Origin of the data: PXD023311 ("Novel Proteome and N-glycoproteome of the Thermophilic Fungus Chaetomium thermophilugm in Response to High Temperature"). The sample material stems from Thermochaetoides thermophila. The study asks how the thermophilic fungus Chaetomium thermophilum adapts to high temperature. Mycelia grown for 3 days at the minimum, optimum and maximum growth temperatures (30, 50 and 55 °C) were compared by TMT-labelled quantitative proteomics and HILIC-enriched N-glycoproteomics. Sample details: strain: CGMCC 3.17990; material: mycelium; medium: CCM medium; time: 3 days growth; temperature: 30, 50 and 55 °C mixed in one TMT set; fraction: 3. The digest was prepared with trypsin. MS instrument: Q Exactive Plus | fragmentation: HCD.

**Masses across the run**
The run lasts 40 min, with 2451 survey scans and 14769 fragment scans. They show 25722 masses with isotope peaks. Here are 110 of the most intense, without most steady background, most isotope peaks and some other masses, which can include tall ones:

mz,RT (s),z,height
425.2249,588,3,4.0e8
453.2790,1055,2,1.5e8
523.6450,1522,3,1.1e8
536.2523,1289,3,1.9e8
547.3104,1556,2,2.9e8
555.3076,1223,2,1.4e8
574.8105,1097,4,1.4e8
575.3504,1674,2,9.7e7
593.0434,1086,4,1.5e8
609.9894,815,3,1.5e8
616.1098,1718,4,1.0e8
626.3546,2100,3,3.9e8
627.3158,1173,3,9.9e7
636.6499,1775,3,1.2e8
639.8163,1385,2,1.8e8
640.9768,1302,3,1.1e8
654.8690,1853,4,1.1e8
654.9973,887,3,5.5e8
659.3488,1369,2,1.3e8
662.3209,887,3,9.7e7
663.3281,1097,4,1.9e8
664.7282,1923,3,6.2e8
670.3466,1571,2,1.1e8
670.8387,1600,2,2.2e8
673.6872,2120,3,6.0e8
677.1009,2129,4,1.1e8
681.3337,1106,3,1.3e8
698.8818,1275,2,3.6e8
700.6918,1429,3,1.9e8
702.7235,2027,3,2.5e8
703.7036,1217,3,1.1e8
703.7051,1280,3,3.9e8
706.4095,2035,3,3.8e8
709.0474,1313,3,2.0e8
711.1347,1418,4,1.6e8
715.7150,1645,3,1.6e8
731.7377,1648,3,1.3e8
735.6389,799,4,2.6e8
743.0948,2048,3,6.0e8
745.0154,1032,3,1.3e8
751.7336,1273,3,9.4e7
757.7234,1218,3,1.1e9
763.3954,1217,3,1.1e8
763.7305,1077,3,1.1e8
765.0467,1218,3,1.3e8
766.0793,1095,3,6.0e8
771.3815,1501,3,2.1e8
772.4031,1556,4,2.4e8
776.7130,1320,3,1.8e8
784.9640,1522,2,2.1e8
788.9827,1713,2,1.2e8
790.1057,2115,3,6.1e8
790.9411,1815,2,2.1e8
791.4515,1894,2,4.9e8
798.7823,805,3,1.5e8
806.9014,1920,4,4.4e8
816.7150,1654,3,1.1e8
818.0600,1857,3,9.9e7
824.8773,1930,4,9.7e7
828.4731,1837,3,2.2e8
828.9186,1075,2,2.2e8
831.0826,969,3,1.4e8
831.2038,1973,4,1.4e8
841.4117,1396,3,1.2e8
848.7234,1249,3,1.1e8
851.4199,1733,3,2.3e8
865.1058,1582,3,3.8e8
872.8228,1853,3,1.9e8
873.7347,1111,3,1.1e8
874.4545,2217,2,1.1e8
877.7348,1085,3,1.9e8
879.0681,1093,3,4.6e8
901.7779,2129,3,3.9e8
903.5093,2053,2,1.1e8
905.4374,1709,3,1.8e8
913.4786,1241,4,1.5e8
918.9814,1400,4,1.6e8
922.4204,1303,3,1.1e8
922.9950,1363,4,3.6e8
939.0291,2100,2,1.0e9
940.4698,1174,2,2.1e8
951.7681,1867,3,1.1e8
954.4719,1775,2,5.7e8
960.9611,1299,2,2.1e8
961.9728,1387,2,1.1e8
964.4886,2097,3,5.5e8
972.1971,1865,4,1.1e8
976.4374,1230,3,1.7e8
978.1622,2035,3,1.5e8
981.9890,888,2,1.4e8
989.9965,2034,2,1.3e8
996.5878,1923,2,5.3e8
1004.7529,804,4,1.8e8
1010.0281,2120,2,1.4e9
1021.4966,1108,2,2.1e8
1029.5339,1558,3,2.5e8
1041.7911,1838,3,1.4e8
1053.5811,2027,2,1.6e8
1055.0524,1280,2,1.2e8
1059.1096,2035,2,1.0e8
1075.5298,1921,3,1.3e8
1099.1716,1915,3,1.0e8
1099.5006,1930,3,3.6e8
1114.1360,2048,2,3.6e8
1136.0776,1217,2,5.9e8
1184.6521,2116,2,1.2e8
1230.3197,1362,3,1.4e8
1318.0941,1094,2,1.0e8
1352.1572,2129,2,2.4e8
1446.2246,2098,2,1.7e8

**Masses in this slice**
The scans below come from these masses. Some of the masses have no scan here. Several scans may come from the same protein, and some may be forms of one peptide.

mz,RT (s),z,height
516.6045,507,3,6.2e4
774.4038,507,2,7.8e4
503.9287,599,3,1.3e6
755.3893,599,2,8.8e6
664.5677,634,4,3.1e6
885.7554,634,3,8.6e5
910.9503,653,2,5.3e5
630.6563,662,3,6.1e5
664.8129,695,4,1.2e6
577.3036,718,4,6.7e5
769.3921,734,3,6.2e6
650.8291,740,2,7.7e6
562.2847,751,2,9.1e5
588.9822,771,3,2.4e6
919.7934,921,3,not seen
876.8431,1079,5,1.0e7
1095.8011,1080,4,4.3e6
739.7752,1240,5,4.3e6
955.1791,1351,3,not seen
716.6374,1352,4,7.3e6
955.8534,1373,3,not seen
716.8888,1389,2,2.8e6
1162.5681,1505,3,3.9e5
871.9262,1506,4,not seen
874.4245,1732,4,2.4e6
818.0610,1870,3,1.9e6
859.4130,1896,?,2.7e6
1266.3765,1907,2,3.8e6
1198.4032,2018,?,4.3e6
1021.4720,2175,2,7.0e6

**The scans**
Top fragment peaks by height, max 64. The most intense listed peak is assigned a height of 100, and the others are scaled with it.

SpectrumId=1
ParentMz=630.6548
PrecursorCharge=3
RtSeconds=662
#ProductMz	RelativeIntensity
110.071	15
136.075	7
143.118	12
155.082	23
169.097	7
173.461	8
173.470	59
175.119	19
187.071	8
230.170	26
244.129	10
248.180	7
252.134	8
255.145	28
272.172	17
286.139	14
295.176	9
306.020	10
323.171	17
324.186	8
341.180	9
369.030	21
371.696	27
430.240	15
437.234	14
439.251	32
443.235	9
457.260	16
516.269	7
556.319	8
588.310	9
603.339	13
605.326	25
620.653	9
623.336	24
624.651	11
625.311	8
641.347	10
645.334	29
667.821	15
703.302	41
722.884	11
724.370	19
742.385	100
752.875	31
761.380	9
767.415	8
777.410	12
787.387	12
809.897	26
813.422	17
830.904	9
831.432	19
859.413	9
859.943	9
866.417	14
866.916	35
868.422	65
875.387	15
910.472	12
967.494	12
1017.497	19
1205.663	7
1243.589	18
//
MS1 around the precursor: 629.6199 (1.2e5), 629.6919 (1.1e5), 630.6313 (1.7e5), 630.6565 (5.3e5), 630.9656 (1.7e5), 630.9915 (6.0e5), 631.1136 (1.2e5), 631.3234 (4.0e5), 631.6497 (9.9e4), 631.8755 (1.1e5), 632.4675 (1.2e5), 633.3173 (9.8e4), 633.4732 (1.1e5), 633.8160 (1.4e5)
Labelled peaks:
752.875: b13^2
255.145: y2-17
809.897: b14^2
230.170: cleaved tag
1017.497: y10
831.432: y8
175.119: y1
724.370: b12^2
1243.589: y12
272.172: y2
813.422: y8-18
667.821: b11^2
437.234: b6^2
787.387: y15^2
624.651: prec-18^3
443.235: y4
324.186: b4^2
556.319: y5
ID: [+229.1629]-SSSRPEGESSTIGNPR
Confidence: 99%
Other possibilities: nothing close
From: C2 domain-containing protein (CTHT_0063950, G0SEJ3, Chaetomium thermophilum)

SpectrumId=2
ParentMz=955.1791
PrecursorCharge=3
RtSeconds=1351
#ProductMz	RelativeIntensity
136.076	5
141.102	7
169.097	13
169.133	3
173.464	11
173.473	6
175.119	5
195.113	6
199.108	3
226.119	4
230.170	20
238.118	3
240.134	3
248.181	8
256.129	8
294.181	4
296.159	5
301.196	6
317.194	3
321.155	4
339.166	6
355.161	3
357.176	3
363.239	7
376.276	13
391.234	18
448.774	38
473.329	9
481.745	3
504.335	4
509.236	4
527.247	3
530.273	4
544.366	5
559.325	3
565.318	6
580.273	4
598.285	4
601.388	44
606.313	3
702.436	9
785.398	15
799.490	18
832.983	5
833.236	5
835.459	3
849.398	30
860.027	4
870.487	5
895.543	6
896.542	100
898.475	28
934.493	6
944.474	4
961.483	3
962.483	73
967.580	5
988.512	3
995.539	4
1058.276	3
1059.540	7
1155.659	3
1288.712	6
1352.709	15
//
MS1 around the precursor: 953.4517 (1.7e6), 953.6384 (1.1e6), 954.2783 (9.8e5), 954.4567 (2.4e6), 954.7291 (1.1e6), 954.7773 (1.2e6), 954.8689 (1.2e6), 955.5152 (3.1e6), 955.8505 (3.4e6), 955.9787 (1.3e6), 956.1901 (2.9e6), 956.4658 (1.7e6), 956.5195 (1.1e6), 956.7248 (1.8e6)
Labelled peaks:
896.542: y6
962.483: b7
601.388: y3
448.774: y6^2
849.398: b6
230.170: cleaved tag
799.490: y5
391.234: int(PPPV)
1352.709: b11
785.398: b6-64
169.097: int(PA)
376.276: y1
702.436: y4
256.129: int(PAS)
1059.540: b8
141.102: int(PA-28)
195.113: int(PP)
301.196: y3^2
934.493: a7
1288.712: b11-64
967.580: y7
296.159: int(PPT)
995.539: b8-64
226.119: int(PQ)
944.474: b7-18
294.181: int(PPV)
504.335: y2
357.176: int(GGEL)
238.118: int(PAS-18)
199.108: int(PT)
1155.659: y9
559.325: int(PPPVPA)
606.313: b3
ID: [+229.1629]-M[+15.9949]QTGGELPPPVPASTSTAPPTPQK[+229.1629]
Confidence: 99%
Other possibilities: nothing close
From: Uncharacterized protein (CTHT_0015210, G0S1X7, Chaetomium thermophilum)

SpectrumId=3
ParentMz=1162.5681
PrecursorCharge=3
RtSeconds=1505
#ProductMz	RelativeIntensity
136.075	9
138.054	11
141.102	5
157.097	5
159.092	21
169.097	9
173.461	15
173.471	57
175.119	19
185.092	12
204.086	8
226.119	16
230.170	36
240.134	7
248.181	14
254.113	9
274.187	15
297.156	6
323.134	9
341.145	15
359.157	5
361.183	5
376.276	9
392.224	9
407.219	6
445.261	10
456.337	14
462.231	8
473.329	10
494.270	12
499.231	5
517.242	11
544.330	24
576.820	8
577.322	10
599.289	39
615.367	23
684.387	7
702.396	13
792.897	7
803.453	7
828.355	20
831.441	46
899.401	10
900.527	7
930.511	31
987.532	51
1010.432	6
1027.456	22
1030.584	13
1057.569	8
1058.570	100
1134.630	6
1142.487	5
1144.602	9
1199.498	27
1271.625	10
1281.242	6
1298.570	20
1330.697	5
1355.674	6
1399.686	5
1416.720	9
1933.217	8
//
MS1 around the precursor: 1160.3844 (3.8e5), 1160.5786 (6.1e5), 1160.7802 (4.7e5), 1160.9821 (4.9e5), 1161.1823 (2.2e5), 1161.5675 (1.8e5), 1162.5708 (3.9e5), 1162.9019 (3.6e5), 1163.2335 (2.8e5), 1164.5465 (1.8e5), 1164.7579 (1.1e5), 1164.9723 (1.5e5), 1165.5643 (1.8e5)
Labelled peaks:
1058.570: b10
987.532: b9
831.441: b7
599.289: y5
230.170: cleaved tag
930.511: b8
1199.498: y12
544.330: b4
615.367: b5
1027.456: y10
159.092: immonium W
1298.570: y13
828.355: y8
175.119: y1
226.119: int(GAP)
702.396: b6
185.092: int(PS)
445.261: b3
899.401: y9
169.097: int(AP)
1416.720: b14
462.231: y4
684.387: b6-18
1010.432: y10-17
359.157: int(PSSS)
141.102: int(AP-28)
1142.487: y11
157.097: int(VG)
361.183: y3
ID: [+229.1629]-GSAVASEVGAPSSSWVGGGAGSVVGDQAGGDHTGER at M+1
Confidence: 99%
Other possibilities: nothing close
From: Uncharacterized protein (CTHT_0074280, G0SI29, Chaetomium thermophilum)

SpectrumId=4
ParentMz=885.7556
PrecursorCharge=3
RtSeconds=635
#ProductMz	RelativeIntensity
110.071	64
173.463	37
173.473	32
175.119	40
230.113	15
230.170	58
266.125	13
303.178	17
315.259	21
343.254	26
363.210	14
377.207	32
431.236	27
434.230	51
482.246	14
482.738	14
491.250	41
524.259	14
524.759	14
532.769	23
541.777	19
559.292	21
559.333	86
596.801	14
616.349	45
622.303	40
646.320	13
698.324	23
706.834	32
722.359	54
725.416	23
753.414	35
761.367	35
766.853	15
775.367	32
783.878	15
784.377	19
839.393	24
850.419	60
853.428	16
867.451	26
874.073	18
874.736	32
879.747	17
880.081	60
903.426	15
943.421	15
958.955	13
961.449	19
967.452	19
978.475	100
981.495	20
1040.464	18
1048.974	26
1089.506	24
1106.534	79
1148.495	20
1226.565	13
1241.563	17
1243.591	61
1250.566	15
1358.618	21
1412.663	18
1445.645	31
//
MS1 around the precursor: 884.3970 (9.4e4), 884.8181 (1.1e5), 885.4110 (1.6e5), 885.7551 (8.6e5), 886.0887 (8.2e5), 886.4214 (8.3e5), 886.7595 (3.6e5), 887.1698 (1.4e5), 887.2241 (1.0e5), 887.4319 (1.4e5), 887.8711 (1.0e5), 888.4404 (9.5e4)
Labelled peaks:
978.475: y7
559.333: b3
1106.534: y8
110.071: immonium H
1243.591: y9
850.419: y6
880.081: prec-17^3
230.170: cleaved tag
722.359: y5
434.230: b6^2
616.349: b4
491.250: b7^2
622.303: y9^2
175.119: y1
753.414: b5
377.207: b5^2
706.834: b11^2
775.367: b12^2
1445.645: y11
431.236: y3
867.451: b6
343.254: b1
1048.974: b16^2
1089.506: y8-17
839.393: b13^2
532.769: b8-18^2
725.416: a5
698.324: b11-17^2
315.259: a1
1358.618: y10
559.292: y4
981.495: b7
1148.495: y19-17^2
967.452: b15^2
541.777: b8^2
961.449: y7-17
1412.663: b11
1040.464: b16-17^2
303.178: y2
879.747: prec-18^3
230.113: int(TQ)
903.426: b14^2
943.421: y15-17^2
766.853: b12-17^2
482.738: b7-17^2
482.246: b7-18^2
596.801: b9-18^2
266.125: int(HQ)
1226.565: y9-17
ID: [+229.1629]-ITDGHNNTQSDHQQQYQQQR
Confidence: 99%
Other possibilities: nothing close
From: F-box domain-containing protein (CTHT_0006740, G0RYH8, Chaetomium thermophilum)

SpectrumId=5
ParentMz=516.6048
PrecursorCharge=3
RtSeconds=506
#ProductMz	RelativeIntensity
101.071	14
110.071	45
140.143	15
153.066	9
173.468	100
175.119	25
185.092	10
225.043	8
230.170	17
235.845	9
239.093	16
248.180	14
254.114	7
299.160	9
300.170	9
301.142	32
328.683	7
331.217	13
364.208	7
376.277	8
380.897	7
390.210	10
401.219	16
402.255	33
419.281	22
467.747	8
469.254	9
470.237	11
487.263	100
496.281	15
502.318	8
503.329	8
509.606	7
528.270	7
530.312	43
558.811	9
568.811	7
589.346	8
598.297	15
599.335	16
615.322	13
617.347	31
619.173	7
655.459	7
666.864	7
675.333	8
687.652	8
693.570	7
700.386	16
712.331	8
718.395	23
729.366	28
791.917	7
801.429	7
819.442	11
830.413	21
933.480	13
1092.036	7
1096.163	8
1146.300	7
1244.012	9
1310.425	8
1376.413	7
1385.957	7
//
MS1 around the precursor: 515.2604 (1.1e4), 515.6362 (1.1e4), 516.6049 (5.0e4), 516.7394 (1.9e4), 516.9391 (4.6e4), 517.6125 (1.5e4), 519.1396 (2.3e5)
Labelled peaks:
487.263: y4
530.312: b3
402.255: b2
617.347: b4
729.366: y6
175.119: y1
718.395: b5
830.413: y7
230.170: cleaved tag
599.335: b4-18
700.386: b5-18
598.297: y5-17
101.071: immonium Q
331.217: b1
933.480: b7
615.322: y5
819.442: b6
470.237: y4-17
390.210: y3
299.160: y5-18^2
469.254: y4-18
502.318: a3
801.429: b6-18
ID: [+229.1629]-TAQSTTNQPTNR
Confidence: 99%
Other possibilities: nothing close
From: Putative integral membrane protein (CTHT_0004140, G0RZT7, Chaetomium thermophilum)

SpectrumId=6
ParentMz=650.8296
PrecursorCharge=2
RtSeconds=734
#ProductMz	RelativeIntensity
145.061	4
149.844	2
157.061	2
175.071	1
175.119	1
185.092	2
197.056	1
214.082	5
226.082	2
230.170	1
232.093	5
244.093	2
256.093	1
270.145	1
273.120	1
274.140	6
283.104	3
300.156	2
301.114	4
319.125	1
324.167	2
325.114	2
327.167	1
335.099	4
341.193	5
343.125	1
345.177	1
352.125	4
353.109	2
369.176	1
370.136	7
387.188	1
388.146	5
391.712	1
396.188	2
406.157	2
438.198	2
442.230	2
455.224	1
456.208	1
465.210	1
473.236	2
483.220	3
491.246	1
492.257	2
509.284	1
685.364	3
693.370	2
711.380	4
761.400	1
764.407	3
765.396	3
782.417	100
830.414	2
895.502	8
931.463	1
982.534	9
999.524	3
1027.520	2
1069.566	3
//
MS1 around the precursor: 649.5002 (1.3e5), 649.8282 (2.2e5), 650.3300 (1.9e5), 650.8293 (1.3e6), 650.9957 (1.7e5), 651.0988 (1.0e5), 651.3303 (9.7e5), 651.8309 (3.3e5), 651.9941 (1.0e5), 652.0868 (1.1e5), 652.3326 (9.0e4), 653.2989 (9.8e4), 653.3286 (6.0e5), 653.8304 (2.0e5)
Labelled peaks:
782.417: y8
982.534: y10
895.502: y9
274.140: y3
388.146: b5-18
214.082: b3-18
341.193: int(PSR)
232.093: b3
301.114: b4-18
145.061: b2
1069.566: y11
764.407: y8-18
999.524: a11
685.364: y7
765.396: y8-17
157.061: int(SS-18)
442.230: y5
1027.520: b11
185.092: int(PS)
406.157: b5
509.284: int(PSRPA)
391.712: y8^2
345.177: y4
319.125: b4
327.167: y4-18
175.071: int(SS)
ID: SGSSSIPSRPAPSA
Confidence: 99%
Other possibilities: nothing close
From: UDP-galactopyranose mutase-like protein (CTHT_0002740, G0RZF1, Chaetomium thermophilum)

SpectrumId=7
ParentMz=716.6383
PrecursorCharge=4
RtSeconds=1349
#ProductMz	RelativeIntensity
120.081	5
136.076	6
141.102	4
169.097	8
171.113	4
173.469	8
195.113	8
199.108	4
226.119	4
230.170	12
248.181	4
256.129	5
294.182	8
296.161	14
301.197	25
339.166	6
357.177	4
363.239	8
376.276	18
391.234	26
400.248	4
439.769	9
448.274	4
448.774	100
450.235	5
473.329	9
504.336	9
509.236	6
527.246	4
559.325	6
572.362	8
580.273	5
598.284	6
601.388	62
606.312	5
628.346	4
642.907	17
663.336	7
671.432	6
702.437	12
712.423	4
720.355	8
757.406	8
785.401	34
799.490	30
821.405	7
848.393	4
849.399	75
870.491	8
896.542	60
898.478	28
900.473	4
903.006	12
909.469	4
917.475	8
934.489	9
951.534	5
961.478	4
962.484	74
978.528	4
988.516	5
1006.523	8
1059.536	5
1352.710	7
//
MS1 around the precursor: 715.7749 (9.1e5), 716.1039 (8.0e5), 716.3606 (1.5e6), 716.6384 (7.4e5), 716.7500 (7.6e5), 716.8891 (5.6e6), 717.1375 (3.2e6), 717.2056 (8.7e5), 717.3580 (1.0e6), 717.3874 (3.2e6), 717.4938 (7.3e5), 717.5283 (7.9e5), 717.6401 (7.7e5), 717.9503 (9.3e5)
Same neutral mass as scan 2, in a different charge state and at about the same time. The peaks in common include scan 2's y1, y2, y3, y3^2, y4, y5, y6 and y6^2.
Labelled peaks:
448.774: y6^2
849.399: b6
962.484: b7
601.388: y3
896.542: y6
785.401: b6-64
799.490: y5
391.234: int(PPPV)
301.197: y3^2
376.276: y1
296.161: int(PPT)
702.437: y4
230.170: cleaved tag
903.006: y16^2
934.489: a7
504.336: y2
439.769: y6-18^2
720.355: b5
294.182: int(PPV)
169.097: int(PA)
195.113: int(PP)
1352.710: b11
821.405: a6
663.336: b4
559.325: int(PPPVPA)
951.534: y17^2
256.129: int(PAS)
606.312: b3
1059.536: b8
141.102: int(PA-28)
400.248: y5^2
199.108: int(PT)
171.113: int(PT-28)
357.177: int(GGEL)
226.119: int(PQ)
ID: [+229.1629]-M[+15.9949]QTGGELPPPVPASTSTAPPTPQK[+229.1629]
Confidence: 99%
Other possibilities: nothing close
From: Uncharacterized protein (CTHT_0015210, G0S1X7, Chaetomium thermophilum)

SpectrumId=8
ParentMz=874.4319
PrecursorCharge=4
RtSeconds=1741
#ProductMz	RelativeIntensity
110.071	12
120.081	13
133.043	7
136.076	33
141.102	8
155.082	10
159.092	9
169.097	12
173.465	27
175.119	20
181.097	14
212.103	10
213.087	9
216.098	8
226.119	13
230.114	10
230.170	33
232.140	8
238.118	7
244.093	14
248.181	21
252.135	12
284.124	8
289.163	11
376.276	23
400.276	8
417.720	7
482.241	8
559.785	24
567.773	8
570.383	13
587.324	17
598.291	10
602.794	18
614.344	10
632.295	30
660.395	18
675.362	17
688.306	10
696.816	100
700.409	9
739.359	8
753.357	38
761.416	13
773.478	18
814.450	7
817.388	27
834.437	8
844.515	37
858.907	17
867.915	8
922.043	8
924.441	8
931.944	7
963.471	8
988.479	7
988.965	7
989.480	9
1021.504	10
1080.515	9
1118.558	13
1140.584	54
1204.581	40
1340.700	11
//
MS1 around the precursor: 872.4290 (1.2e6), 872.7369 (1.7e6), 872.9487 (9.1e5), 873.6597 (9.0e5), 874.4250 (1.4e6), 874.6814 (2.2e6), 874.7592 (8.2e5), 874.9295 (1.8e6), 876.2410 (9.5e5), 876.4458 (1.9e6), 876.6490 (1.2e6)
Labelled peaks:
696.816: b11^2
1140.584: y11-64
1204.581: y11
753.357: b12^2
230.170: cleaved tag
632.295: b10^2
817.388: b13^2
175.119: y1
602.794: y11^2
858.907: b14-18^2
675.362: y6
110.071: immonium H
1340.700: y13-64
688.306: b11-17^2
1080.515: b18-17^2
867.915: b14^2
567.773: b9^2
963.471: b7
834.437: b6
232.140: y2
482.241: b7^2
284.124: int(PAD)
133.043: immonium C(cam)
931.944: b15^2
988.965: b16^2
417.720: b6^2
ID: [+229.1629]-GPPTHDENGEEIQTQNISIPADM[+15.9949]VGC[+57.0215]IIGR at M+1
Confidence: 90%
Other possibilities: nothing close
From: K Homology domain-containing protein (CTHT_0025510, G0S5Z9, Chaetomium thermophilum)

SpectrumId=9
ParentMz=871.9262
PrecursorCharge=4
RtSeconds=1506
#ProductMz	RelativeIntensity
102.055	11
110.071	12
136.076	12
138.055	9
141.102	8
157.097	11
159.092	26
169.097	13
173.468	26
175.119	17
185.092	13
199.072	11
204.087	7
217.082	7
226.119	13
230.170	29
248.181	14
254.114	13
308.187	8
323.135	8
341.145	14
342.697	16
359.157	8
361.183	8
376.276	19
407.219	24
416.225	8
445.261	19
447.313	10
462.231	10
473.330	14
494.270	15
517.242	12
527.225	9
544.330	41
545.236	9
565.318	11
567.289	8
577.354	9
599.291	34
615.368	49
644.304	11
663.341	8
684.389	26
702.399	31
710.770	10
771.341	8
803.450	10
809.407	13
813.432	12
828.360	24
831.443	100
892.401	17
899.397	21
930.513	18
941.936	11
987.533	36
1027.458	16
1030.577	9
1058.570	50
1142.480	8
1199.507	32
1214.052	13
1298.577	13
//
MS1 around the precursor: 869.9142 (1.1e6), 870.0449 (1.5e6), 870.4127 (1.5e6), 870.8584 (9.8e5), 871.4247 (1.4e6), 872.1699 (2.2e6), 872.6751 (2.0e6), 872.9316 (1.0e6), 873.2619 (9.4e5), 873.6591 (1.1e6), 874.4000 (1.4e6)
Labelled peaks:
831.443: b7
1058.570: b10
615.368: b5
544.330: b4
987.533: b9
599.291: y5
1199.507: y12
702.399: b6
230.170: cleaved tag
684.389: b6-18
159.092: immonium W
828.360: y8
899.397: y9
445.261: b3
930.513: b8
175.119: y1
892.401: y20^2
1027.458: y10
185.092: int(PS)
169.097: int(AP)
1214.052: y26^2
1298.577: y13
226.119: int(GAP)
813.432: b7-18
110.071: immonium H
941.936: y21^2
199.072: int(SE-18)
157.097: int(VG)
644.304: int(PSSSWV)
102.055: immonium E
803.450: a7
462.231: y4
545.236: int(PSSSW)
1030.577: a10
771.341: y7
361.183: y3
141.102: int(AP-28)
359.157: int(PSSS)
1142.480: y11
217.082: int(SE)
ID: [+229.1629]-GSAVASEVGAPSSSWVGGGAGSVVGDQAGGDHTGER
Confidence: 90%
Other possibilities: nothing close
From: Uncharacterized protein (CTHT_0074280, G0SI29, Chaetomium thermophilum)

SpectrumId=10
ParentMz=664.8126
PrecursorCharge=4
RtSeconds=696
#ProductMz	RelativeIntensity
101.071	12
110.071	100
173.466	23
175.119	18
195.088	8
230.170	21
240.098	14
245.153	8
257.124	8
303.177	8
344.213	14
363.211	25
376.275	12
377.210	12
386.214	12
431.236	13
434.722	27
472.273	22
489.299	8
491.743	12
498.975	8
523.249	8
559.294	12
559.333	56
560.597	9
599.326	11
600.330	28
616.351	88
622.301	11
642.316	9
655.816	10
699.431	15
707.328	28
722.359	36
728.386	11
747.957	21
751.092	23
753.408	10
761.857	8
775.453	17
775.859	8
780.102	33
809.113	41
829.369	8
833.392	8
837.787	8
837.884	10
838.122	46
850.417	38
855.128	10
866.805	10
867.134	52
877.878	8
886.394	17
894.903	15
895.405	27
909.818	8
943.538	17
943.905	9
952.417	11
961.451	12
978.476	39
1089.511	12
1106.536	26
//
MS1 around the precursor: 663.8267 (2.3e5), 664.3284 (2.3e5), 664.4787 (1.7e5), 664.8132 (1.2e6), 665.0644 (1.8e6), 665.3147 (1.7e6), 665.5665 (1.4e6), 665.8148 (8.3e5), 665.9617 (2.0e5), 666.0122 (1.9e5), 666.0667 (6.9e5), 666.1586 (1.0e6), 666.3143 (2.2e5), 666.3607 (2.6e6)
Compared with scan 4, the neutral mass is about 0.98 Da heavier. Recurring here: scan 4's y2, y3, y4, y5, y6, y7, y8 and y9^2. Shifted by that mass, divided by the ion's charge: scan 4's b6^2 to 434.722, b7^2 to 491.743, b11^2 to 707.328, b12^2 to 775.859.
Labelled peaks:
110.071: immonium H
616.351: b4
559.333: b3
978.476: y7
850.417: y6
722.359: y5
707.328: b11^2
895.405: b14-17^2
434.722: b6^2
1106.536: y8
230.170: cleaved tag
175.119: y1
886.394: y14-17^2
894.903: y14^2
431.236: y3
961.451: y7-17
1089.511: y8-17
559.294: y4
491.743: b7^2
377.210: b5^2
101.071: immonium Q
622.301: y9^2
952.417: y15^2
837.884: y13^2
753.408: b5
943.905: y15-17^2
257.124: int(QQ)
833.392: y6-17
829.369: y13-17^2
303.177: y2
195.088: int(GH)
775.859: b12^2
ID: [+229.1629]-ITDGHN[+0.9840]NTQSDHQQQYQQQR
Confidence: 90%
Other possibilities: [+229.1629]-ITDGHNN[+0.9840]TQSDHQQQYQQQR (10%)
The peaks do not settle the modification site.
From: F-box domain-containing protein (CTHT_0006740, G0RYH8, Chaetomium thermophilum)

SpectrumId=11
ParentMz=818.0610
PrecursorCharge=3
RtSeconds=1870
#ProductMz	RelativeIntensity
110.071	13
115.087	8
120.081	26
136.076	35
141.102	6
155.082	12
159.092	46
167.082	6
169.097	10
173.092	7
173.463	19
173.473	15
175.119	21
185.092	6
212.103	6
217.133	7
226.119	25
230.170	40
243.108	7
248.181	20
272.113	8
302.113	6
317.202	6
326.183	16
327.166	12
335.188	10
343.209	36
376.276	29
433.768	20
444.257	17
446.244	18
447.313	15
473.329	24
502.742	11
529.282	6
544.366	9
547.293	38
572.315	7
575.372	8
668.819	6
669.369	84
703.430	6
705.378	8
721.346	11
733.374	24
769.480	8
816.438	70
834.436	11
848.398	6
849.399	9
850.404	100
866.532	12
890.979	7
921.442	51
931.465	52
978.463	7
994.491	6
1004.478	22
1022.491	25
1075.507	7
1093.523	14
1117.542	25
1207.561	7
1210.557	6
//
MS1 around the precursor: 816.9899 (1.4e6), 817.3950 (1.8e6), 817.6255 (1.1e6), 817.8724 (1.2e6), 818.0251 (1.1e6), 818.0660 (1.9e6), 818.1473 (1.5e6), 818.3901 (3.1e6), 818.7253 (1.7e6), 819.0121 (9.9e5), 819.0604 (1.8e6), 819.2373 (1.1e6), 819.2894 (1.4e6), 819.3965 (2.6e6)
Labelled peaks: none made
ID: unidentified

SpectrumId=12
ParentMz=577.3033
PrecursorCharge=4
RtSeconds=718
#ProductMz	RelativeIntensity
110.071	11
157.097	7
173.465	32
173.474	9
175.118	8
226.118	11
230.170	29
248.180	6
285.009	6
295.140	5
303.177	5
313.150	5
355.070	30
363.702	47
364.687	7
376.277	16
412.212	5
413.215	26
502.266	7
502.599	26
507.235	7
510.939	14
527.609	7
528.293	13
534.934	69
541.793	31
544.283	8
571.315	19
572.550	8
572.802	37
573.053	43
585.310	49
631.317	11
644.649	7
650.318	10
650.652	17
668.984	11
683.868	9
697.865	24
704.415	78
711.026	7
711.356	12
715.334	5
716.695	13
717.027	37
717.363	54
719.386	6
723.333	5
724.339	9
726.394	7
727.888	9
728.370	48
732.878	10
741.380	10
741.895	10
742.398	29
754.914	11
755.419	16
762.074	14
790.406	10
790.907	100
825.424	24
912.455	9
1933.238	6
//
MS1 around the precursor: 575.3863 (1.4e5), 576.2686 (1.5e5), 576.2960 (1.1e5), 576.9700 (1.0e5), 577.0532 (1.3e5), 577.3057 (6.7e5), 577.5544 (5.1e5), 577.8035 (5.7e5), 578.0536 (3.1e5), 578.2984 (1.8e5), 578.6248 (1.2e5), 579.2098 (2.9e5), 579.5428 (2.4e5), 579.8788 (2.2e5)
Labelled peaks:
585.310: b9^2
728.370: y7
573.053: prec-18^4 13C
572.802: prec-18^4
541.793: b8^2
230.170: cleaved tag
413.215: y8^2
697.865: b11^2
825.424: y8
631.317: y6
741.380: b12^2
912.455: y9
175.118: y1
544.283: y5
364.687: y7^2
295.140: int(QSP-18)
313.150: int(QSP)
ID: [+229.1629]-RTPGPESQSPQSPPSGPTNR
Confidence: 90%
Other possibilities: nothing close
From: PH domain-containing protein (CTHT_0009680, G0S0E0, Chaetomium thermophilum)

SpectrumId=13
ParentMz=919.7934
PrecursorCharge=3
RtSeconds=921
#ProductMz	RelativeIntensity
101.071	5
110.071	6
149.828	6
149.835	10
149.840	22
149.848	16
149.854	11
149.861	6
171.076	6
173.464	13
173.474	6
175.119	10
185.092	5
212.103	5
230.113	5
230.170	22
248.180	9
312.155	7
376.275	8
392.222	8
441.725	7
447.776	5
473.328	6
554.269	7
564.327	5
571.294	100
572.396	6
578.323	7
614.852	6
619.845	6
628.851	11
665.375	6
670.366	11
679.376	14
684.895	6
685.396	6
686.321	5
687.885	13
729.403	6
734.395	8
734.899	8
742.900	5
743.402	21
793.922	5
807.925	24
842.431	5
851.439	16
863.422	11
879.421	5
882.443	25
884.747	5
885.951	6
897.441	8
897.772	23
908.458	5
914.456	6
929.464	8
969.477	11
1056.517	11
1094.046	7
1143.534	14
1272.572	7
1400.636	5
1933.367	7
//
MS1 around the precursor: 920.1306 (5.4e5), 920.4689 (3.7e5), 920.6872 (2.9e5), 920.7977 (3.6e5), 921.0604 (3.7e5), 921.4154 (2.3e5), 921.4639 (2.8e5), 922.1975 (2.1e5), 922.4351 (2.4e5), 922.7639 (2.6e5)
Labelled peaks:
571.294: y5
882.443: y8
807.925: b11^2
230.170: cleaved tag
743.402: b10^2
851.439: b12^2
679.376: b9^2
1143.534: y11
1056.517: y10
628.851: b8^2
670.366: b9-18^2
969.477: y9
175.119: y1
929.464: b14-18^2
734.899: b10-18^2 13C
734.395: b10-18^2
578.323: b7^2
312.155: int(PVD)
1094.046: b17^2
1272.572: y12
554.269: y5-17
441.725: y8^2
619.845: b8-18^2
885.951: b13-18^2
101.071: immonium Q
686.321: y6
842.431: b12-18^2
212.103: int(PN)
447.776: b4^2
230.113: int(TQ)
185.092: int(SP)
1400.636: y13
ID: [+229.1629]-K[+229.1629]GSYSSSTTQESSSPVDPNNAR
Confidence: 99%
Other possibilities: nothing close
From: Putative phosphoinositide binding protein (CTHT_0026270, G0S6H8, Chaetomium thermophilum)

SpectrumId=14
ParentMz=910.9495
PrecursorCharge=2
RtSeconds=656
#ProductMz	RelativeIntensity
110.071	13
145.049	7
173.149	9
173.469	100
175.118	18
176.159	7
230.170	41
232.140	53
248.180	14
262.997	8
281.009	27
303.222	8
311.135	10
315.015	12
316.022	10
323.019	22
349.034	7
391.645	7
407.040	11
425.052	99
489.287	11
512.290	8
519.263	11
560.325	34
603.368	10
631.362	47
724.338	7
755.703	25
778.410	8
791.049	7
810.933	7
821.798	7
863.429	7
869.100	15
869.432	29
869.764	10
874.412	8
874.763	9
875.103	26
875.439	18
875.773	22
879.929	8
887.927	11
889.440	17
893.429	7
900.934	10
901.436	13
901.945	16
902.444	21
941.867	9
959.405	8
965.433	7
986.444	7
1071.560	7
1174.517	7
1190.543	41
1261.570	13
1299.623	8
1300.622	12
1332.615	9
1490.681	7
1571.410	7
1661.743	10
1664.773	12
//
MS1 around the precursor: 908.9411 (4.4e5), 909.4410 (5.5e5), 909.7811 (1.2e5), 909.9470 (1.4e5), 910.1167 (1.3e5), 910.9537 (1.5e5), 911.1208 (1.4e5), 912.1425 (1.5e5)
Labelled peaks:
232.140: y2
631.362: b5
1190.543: y12
230.170: cleaved tag
560.325: b4
902.444: prec-17^2
175.118: y1
901.945: prec-18^2
1261.570: y13
1300.622: b12-17 13C
489.287: b3
603.368: a5
1332.615: y14
1299.623: b12-17
303.222: a1
965.433: y10
1071.560: b9
1490.681: y16
ID: [+229.1629]-TGTAAPQTNASSSADGR
Confidence: 99%
Other possibilities: nothing close
From: RING-type E3 ubiquitin transferase (CTHT_0008370, G0S013, Chaetomium thermophilum)

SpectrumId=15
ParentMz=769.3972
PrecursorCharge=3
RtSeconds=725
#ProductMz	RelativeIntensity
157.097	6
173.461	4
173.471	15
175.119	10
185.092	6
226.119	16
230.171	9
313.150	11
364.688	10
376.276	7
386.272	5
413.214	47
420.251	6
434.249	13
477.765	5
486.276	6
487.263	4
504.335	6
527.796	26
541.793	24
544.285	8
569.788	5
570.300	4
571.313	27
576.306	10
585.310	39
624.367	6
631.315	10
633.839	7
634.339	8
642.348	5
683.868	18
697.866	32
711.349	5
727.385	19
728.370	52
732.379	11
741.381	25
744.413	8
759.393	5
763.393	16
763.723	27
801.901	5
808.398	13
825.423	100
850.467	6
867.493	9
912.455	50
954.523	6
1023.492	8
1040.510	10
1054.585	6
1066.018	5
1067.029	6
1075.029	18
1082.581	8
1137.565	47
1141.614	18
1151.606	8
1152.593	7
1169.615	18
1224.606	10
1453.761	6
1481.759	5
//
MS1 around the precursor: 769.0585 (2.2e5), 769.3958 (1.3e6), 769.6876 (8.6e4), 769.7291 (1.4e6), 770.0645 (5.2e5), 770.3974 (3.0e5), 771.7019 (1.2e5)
The same neutral mass as scan 12, at another charge and at about the same time. Recurring here: scan 12's y1, y5, y6, y7, y7^2, y8, y8^2 and y9.
Labelled peaks:
825.423: y8
728.370: y7
912.455: y9
1137.565: y11
413.214: y8^2
585.310: b9^2
697.866: b11^2
763.723: prec-17^3
741.381: b12^2
541.793: b8^2
1141.614: a9
1169.615: b9
226.119: int(PQ)
763.393: prec-18^3
808.398: y8-17
434.249: b6^2
313.150: int(QSP)
732.379: b12-18^2
175.119: y1
631.315: y6
364.688: y7^2
1224.606: y12
1040.510: y10
576.306: b9-18^2
230.171: cleaved tag
867.493: b6
544.285: y5
1023.492: y10-17
1151.606: b9-18
634.339: b10^2 13C
1082.581: b8
1152.593: b9-17
633.839: b10^2
1054.585: a8
954.523: b7
1453.761: a12
157.097: int(SP-28)
850.467: b6-17
185.092: int(SP)
624.367: b4-17
711.349: y7-17
1481.759: b12
386.272: b1
477.765: b7^2
487.263: y4
ID: [+229.1629]-RTPGPESQSPQSPPSGPTNR
Confidence: 99%
Other possibilities: nothing close
From: PH domain-containing protein (CTHT_0009680, G0S0E0, Chaetomium thermophilum)

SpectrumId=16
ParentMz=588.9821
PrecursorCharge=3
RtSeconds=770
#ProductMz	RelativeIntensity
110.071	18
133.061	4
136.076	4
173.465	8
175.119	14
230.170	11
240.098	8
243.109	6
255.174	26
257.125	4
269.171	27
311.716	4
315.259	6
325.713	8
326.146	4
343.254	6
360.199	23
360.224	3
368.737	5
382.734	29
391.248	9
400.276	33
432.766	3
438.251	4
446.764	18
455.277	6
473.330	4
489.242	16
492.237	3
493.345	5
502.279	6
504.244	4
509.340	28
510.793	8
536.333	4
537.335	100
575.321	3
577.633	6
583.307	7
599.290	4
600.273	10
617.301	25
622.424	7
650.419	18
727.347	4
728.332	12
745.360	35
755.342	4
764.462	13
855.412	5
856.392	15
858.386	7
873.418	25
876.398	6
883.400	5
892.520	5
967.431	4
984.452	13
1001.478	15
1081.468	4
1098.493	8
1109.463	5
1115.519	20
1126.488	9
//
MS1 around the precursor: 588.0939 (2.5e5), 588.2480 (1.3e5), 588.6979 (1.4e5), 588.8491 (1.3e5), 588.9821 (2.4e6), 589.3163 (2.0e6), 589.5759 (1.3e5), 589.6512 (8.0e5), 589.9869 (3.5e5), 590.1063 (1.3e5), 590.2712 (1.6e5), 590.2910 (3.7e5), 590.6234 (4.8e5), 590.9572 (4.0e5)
Labelled peaks:
537.335: b3
745.360: y6
400.276: b2
382.734: b5^2
509.340: a3
269.171: b3^2
617.301: y5
873.418: y7
360.199: y3
1115.519: y9
650.419: b4
446.764: b6^2
110.071: immonium H
489.242: y4
1001.478: y8
856.392: y7-17
175.119: y1
764.462: b5
984.452: y8-17
728.332: y6-17
230.170: cleaved tag
600.273: y5-17
1098.493: y9-17
325.713: b4^2
510.793: b7^2
583.307: prec-17^3
622.424: a4
343.254: b1
315.259: a1
502.279: b7-17^2
243.109: int(NQ)
892.520: b6
855.412: y7-18
438.251: b6-17^2
599.290: y5-18
257.125: int(QQ)
727.347: y6-18
492.237: y8-18^2
ID: [+229.1629]-IGHINQQQQEGQR
Confidence: 99%
Other possibilities: nothing close
From: Armadillo-like helical domain-containing protein (CTHT_0000950, G0RYX8, Chaetomium thermophilum)

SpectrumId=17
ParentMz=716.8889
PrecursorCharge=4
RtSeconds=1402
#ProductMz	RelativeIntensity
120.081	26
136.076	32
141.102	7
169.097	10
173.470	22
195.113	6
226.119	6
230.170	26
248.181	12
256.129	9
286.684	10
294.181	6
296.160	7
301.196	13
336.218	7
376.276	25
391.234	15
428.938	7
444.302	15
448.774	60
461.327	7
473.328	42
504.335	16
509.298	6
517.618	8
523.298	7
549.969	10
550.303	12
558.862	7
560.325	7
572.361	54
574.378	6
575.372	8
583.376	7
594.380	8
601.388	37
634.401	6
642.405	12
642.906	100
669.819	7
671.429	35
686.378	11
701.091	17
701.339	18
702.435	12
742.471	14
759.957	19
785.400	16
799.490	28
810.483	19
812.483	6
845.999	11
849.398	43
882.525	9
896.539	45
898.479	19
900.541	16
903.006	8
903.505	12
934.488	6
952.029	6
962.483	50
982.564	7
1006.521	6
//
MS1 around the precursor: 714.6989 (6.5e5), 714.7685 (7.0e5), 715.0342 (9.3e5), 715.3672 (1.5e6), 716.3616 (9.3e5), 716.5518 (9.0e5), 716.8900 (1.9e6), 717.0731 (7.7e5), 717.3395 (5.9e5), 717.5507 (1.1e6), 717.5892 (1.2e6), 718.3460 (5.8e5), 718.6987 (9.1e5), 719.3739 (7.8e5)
Labelled peaks:
448.774: y6^2
962.483: b7
896.539: y6
849.398: b6
601.388: y3
799.490: y5
230.170: cleaved tag
376.276: y1
898.479: b7-64
504.335: y2
785.400: b6-64
391.234: int(PPPV)
301.196: y3^2
702.435: y4
903.505: y16^2 13C
256.129: int(PAS)
903.006: y16^2
583.376: y3-18
296.160: int(PPT)
934.488: a7
294.181: int(PPV)
ID: [+229.1629]-M[+15.9949]QTGGELPPPVPASTSTAPPTPQK[+229.1629] at M+1
Confidence: 90%
Other possibilities: nothing close
From: Uncharacterized protein (CTHT_0015210, G0S1X7, Chaetomium thermophilum)

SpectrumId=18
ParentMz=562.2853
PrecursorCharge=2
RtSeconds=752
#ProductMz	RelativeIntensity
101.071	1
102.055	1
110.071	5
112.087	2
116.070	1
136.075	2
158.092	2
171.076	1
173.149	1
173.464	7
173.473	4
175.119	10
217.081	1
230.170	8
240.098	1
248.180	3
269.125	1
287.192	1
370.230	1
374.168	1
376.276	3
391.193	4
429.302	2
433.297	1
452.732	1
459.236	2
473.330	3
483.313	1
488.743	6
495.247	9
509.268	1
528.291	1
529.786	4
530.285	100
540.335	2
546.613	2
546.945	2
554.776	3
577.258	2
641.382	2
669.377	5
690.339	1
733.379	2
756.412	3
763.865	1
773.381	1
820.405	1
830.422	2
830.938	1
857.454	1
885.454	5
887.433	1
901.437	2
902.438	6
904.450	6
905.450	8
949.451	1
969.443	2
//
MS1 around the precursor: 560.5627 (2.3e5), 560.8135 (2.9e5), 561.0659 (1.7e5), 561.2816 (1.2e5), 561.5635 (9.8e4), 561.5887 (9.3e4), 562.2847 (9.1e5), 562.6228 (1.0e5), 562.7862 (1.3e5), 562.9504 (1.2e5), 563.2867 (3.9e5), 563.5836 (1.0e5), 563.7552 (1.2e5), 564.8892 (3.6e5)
Labelled peaks:
530.285: prec-64^2
175.119: y1
230.170: cleaved tag
669.377: b5-64
885.454: b7-64
391.193: y3
756.412: b6-64
733.379: b5
540.335: b4-64
577.258: y5
112.087: immonium R-17
158.092: y1-17
690.339: y6
287.192: b1
102.055: immonium E
374.168: y3-17
483.313: b3-64
370.230: b2-64
773.381: y7-64
949.451: b7
820.405: b6
ID: [+229.1629]-GM[+15.9949]LGESER
Confidence: 90%
Other possibilities: nothing close
From: 40S ribosomal protein s10-like protein (CTHT_0002610, G0RZD8, Chaetomium thermophilum)

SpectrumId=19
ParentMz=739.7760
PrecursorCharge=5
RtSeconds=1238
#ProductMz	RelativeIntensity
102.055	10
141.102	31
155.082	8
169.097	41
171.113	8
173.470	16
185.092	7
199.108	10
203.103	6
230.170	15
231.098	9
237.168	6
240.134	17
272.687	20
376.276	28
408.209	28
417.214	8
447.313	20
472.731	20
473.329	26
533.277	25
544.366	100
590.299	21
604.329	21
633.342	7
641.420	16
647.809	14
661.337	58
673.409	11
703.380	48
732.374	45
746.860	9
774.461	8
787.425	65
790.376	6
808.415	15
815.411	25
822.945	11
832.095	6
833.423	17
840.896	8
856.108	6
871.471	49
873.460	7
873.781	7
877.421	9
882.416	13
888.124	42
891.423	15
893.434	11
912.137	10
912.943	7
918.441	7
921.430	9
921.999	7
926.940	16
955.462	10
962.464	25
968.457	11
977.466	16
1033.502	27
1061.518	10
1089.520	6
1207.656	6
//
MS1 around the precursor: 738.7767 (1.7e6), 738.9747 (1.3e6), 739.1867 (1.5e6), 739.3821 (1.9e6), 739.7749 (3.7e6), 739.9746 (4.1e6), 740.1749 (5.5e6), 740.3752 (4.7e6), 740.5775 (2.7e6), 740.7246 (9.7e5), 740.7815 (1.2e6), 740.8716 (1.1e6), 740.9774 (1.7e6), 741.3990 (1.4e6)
Labelled peaks:
544.366: y3
376.276: y1
962.464: b7
272.687: y3^2
447.313: y2
891.423: b6
230.170: cleaved tag
ID: [+229.1629]-SVM[+15.9949]APC[+57.0215]AVC[+57.0215]GHRDTAPSMASASPLPTHIPAK[+229.1629] at M+3
Confidence: 60%
Other possibilities: other (40%)
From: Uncharacterized protein (CTHT_0074280, G0SI29, Chaetomium thermophilum), if the peptide is right

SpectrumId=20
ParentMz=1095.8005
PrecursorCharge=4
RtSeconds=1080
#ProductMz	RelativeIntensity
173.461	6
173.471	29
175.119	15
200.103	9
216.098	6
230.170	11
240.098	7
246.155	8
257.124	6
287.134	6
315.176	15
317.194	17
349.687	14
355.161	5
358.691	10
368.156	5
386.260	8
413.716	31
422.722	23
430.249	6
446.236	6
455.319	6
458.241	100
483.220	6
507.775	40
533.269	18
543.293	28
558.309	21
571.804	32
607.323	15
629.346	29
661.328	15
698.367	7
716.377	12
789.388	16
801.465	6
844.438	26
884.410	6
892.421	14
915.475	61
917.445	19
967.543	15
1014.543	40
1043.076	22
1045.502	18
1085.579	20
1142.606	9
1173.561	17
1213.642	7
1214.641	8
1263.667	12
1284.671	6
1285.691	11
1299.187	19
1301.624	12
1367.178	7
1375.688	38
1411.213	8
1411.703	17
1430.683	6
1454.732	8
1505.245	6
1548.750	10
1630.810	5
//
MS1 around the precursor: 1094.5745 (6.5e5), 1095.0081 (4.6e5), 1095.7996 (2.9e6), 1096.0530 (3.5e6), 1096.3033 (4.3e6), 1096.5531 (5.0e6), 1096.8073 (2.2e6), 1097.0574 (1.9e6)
Labelled peaks:
915.475: b7
1014.543: b8
1375.688: y22^2
629.346: b4
844.438: b6
1043.076: b18^2
558.309: b3
1085.579: b9
1299.187: b23^2
917.445: y8
533.269: y5
1045.502: y9
1173.561: y10
1411.703: y23^2 13C
317.194: y3
789.388: y7
661.328: y6
175.119: y1
892.421: y15^2
1263.667: b22^2
716.377: b5
1301.624: y11
230.170: cleaved tag
1548.750: y26^2
200.103: int(AQ)
1142.606: b10
1411.213: y23^2
1454.732: y24^2
246.155: y2
1214.641: b11 13C
1367.178: y22-17^2
698.367: b5-18
1213.642: b11
257.124: int(QQ)
455.319: int(PK[+229.1629])
446.236: y4
287.134: int(QAS)
430.249: b2
1284.671: b12
483.220: int(PEQQ)
1505.245: y25^2
216.098: int(SQ)
1630.810: b16
355.161: int(PEQ)
ID: [+229.1629]-EAQASQAVAGAASTSAPK[+229.1629]PESQAPEQQQQQQQQSEAAR
Confidence: 99%
Other possibilities: nothing close
From: Uncharacterized protein (CTHT_0053480, G0SDY8, Chaetomium thermophilum)

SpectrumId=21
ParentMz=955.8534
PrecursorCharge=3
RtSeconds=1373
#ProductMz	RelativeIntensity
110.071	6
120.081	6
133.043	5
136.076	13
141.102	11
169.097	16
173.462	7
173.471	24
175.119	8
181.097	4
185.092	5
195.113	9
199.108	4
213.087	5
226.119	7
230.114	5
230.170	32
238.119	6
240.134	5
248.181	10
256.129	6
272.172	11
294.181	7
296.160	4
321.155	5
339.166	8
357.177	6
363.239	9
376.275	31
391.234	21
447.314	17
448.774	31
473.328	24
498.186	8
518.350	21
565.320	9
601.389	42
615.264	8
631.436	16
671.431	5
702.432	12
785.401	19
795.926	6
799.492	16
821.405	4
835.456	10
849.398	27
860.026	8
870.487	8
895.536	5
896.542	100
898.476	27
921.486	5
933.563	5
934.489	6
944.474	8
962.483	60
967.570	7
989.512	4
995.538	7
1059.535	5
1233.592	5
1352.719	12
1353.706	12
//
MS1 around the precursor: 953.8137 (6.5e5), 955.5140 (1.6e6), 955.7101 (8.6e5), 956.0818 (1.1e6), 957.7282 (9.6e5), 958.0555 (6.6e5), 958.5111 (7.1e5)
Labelled peaks:
896.542: y6
962.483: b7
601.389: y3
230.170: cleaved tag
448.774: y6^2
376.275: y1
849.398: b6
391.234: int(PPPV)
785.401: b6-64
799.492: y5
169.097: int(PA)
702.432: y4
1352.719: b11
141.102: int(PA-28)
195.113: int(PP)
944.474: b7-18
995.538: b8-64
967.570: y7
294.181: int(PPV)
226.119: int(PQ)
256.129: int(PAS)
934.489: a7
357.177: int(GGEL)
238.119: int(PAS-18)
1059.535: b8
230.114: int(QT)
199.108: int(PT)
821.405: a6
296.160: int(PPT)
181.097: int(PT-18)
ID: [+229.1629]-M[+15.9949]QTGGELPPPVPASTSTAPPTPQK[+229.1629] at M+2
Confidence: 90%
Other possibilities: nothing close
From: Uncharacterized protein (CTHT_0015210, G0S1X7, Chaetomium thermophilum)

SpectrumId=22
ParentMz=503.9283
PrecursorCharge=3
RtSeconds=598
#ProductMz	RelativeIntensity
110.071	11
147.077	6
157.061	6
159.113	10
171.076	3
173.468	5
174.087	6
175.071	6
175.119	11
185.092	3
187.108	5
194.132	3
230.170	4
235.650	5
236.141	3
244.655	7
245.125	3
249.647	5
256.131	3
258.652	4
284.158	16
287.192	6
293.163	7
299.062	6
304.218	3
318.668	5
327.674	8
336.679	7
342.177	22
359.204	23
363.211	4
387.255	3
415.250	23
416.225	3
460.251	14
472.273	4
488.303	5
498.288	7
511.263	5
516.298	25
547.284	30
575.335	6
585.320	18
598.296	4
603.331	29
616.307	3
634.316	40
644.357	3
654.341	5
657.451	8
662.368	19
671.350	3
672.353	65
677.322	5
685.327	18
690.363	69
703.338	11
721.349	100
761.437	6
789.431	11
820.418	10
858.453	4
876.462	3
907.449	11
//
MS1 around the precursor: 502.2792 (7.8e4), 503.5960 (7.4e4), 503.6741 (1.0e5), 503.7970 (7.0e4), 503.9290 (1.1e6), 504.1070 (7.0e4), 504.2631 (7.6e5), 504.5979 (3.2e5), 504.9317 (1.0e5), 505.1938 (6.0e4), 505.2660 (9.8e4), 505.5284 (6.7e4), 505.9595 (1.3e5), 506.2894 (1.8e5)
Labelled peaks:
721.349: y7
690.363: b5
672.353: b5-18
634.316: y6
547.284: y5
603.331: b4
516.298: b3
415.250: b2
359.204: y3
342.177: y3-17
662.368: a5
585.320: b4-18
460.251: y4
703.338: y7-18
175.119: y1
907.449: y9
789.431: b6
159.113: int(SV-28)
820.418: y8
498.288: b3-18
761.437: a6
287.192: b1
575.335: a4
157.061: int(SS-18)
147.077: int(SS-28)
175.071: int(SS)
488.303: a3
187.108: int(SV)
230.170: cleaved tag
858.453: b7-18
387.255: a2
185.092: int(PS)
616.307: y6-18
876.462: b7
245.125: y2-17
ID: [+229.1629]-GQTSSVSSSTPSR
Confidence: 99%
Other possibilities: nothing close
From: Uncharacterized protein (CTHT_0051550, G0SDF0, Chaetomium thermophilum)

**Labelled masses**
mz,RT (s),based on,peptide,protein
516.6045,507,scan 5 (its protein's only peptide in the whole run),[+229.1629]-TAQSTTNQPTNR,Putative integral membrane protein (G0RZT7) (rests on one peptide)
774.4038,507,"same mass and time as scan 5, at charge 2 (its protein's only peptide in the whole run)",[+229.1629]-TAQSTTNQPTNR,Putative integral membrane protein (G0RZT7) (rests on one peptide)
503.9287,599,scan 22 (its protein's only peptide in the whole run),[+229.1629]-GQTSSVSSSTPSR,Uncharacterized protein (G0SDF0) (rests on one peptide)
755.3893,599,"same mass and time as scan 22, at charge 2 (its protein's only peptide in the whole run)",[+229.1629]-GQTSSVSSSTPSR,Uncharacterized protein (G0SDF0) (rests on one peptide)
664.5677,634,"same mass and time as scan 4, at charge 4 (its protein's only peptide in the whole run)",[+229.1629]-ITDGHNNTQSDHQQQYQQQR,F-box domain-containing protein (G0RYH8) (rests on one peptide)
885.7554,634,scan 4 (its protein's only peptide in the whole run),[+229.1629]-ITDGHNNTQSDHQQQYQQQR,F-box domain-containing protein (G0RYH8) (rests on one peptide)
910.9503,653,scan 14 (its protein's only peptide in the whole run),[+229.1629]-TGTAAPQTNASSSADGR,RING-type E3 ubiquitin transferase (G0S013) (rests on one peptide)
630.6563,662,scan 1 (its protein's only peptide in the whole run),[+229.1629]-SSSRPEGESSTIGNPR,C2 domain-containing protein (G0SEJ3) (rests on one peptide)
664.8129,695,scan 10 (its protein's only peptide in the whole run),[+229.1629]-ITDGHN[+0.9840]NTQSDHQQQYQQQR (site uncertain),F-box domain-containing protein (G0RYH8) (rests on one peptide)
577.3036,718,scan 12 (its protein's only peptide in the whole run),[+229.1629]-RTPGPESQSPQSPPSGPTNR,PH domain-containing protein (G0S0E0) (rests on one peptide)
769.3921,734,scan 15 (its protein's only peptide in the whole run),[+229.1629]-RTPGPESQSPQSPPSGPTNR,PH domain-containing protein (G0S0E0) (rests on one peptide)
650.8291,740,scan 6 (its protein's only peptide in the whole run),SGSSSIPSRPAPSA,UDP-galactopyranose mutase-like protein (G0RZF1) (rests on one peptide)
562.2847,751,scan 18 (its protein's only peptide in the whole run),[+229.1629]-GM[+15.9949]LGESER,40S ribosomal protein s10-like protein (G0RZD8) (rests on one peptide)
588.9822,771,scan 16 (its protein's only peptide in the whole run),[+229.1629]-IGHINQQQQEGQR,Armadillo-like helical domain-containing protein (G0RYX8) (rests on one peptide)
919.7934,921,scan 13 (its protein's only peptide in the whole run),[+229.1629]-K[+229.1629]GSYSSSTTQESSSPVDPNNAR,Putative phosphoinositide binding protein (G0S6H8) (rests on one peptide)
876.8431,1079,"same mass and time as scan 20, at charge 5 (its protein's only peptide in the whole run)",[+229.1629]-EAQASQAVAGAASTSAPK[+229.1629]PESQAPEQQQQQQQQSEAAR,Uncharacterized protein (G0SDY8) (rests on one peptide)
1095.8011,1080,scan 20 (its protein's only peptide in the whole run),[+229.1629]-EAQASQAVAGAASTSAPK[+229.1629]PESQAPEQQQQQQQQSEAAR,Uncharacterized protein (G0SDY8) (rests on one peptide)
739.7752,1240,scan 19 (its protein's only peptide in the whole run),[+229.1629]-SVM[+15.9949]APC[+57.0215]AVC[+57.0215]GHRDTAPSMASASPLPTHIPAK[+229.1629] at M+3 (uncertain),"Uncharacterized protein (G0SI29), if the peptide is right (rests on one peptide)"
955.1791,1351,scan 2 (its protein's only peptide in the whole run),[+229.1629]-M[+15.9949]QTGGELPPPVPASTSTAPPTPQK[+229.1629],Uncharacterized protein (G0S1X7) (rests on one peptide)
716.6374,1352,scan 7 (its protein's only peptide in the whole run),[+229.1629]-M[+15.9949]QTGGELPPPVPASTSTAPPTPQK[+229.1629],Uncharacterized protein (G0S1X7) (rests on one peptide)
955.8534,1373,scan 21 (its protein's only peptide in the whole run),[+229.1629]-M[+15.9949]QTGGELPPPVPASTSTAPPTPQK[+229.1629] at M+2,Uncharacterized protein (G0S1X7) (rests on one peptide)
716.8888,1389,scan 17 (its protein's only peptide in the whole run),[+229.1629]-M[+15.9949]QTGGELPPPVPASTSTAPPTPQK[+229.1629] at M+1,Uncharacterized protein (G0S1X7) (rests on one peptide)
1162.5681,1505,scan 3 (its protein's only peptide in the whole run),[+229.1629]-GSAVASEVGAPSSSWVGGGAGSVVGDQAGGDHTGER at M+1,Uncharacterized protein (G0SI29) (rests on one peptide)
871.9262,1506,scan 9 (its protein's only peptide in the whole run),[+229.1629]-GSAVASEVGAPSSSWVGGGAGSVVGDQAGGDHTGER,Uncharacterized protein (G0SI29) (rests on one peptide)
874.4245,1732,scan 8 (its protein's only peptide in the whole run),[+229.1629]-GPPTHDENGEEIQTQNISIPADM[+15.9949]VGC[+57.0215]IIGR at M+1,K Homology domain-containing protein (G0S5Z9) (rests on one peptide)
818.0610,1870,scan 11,no label,-
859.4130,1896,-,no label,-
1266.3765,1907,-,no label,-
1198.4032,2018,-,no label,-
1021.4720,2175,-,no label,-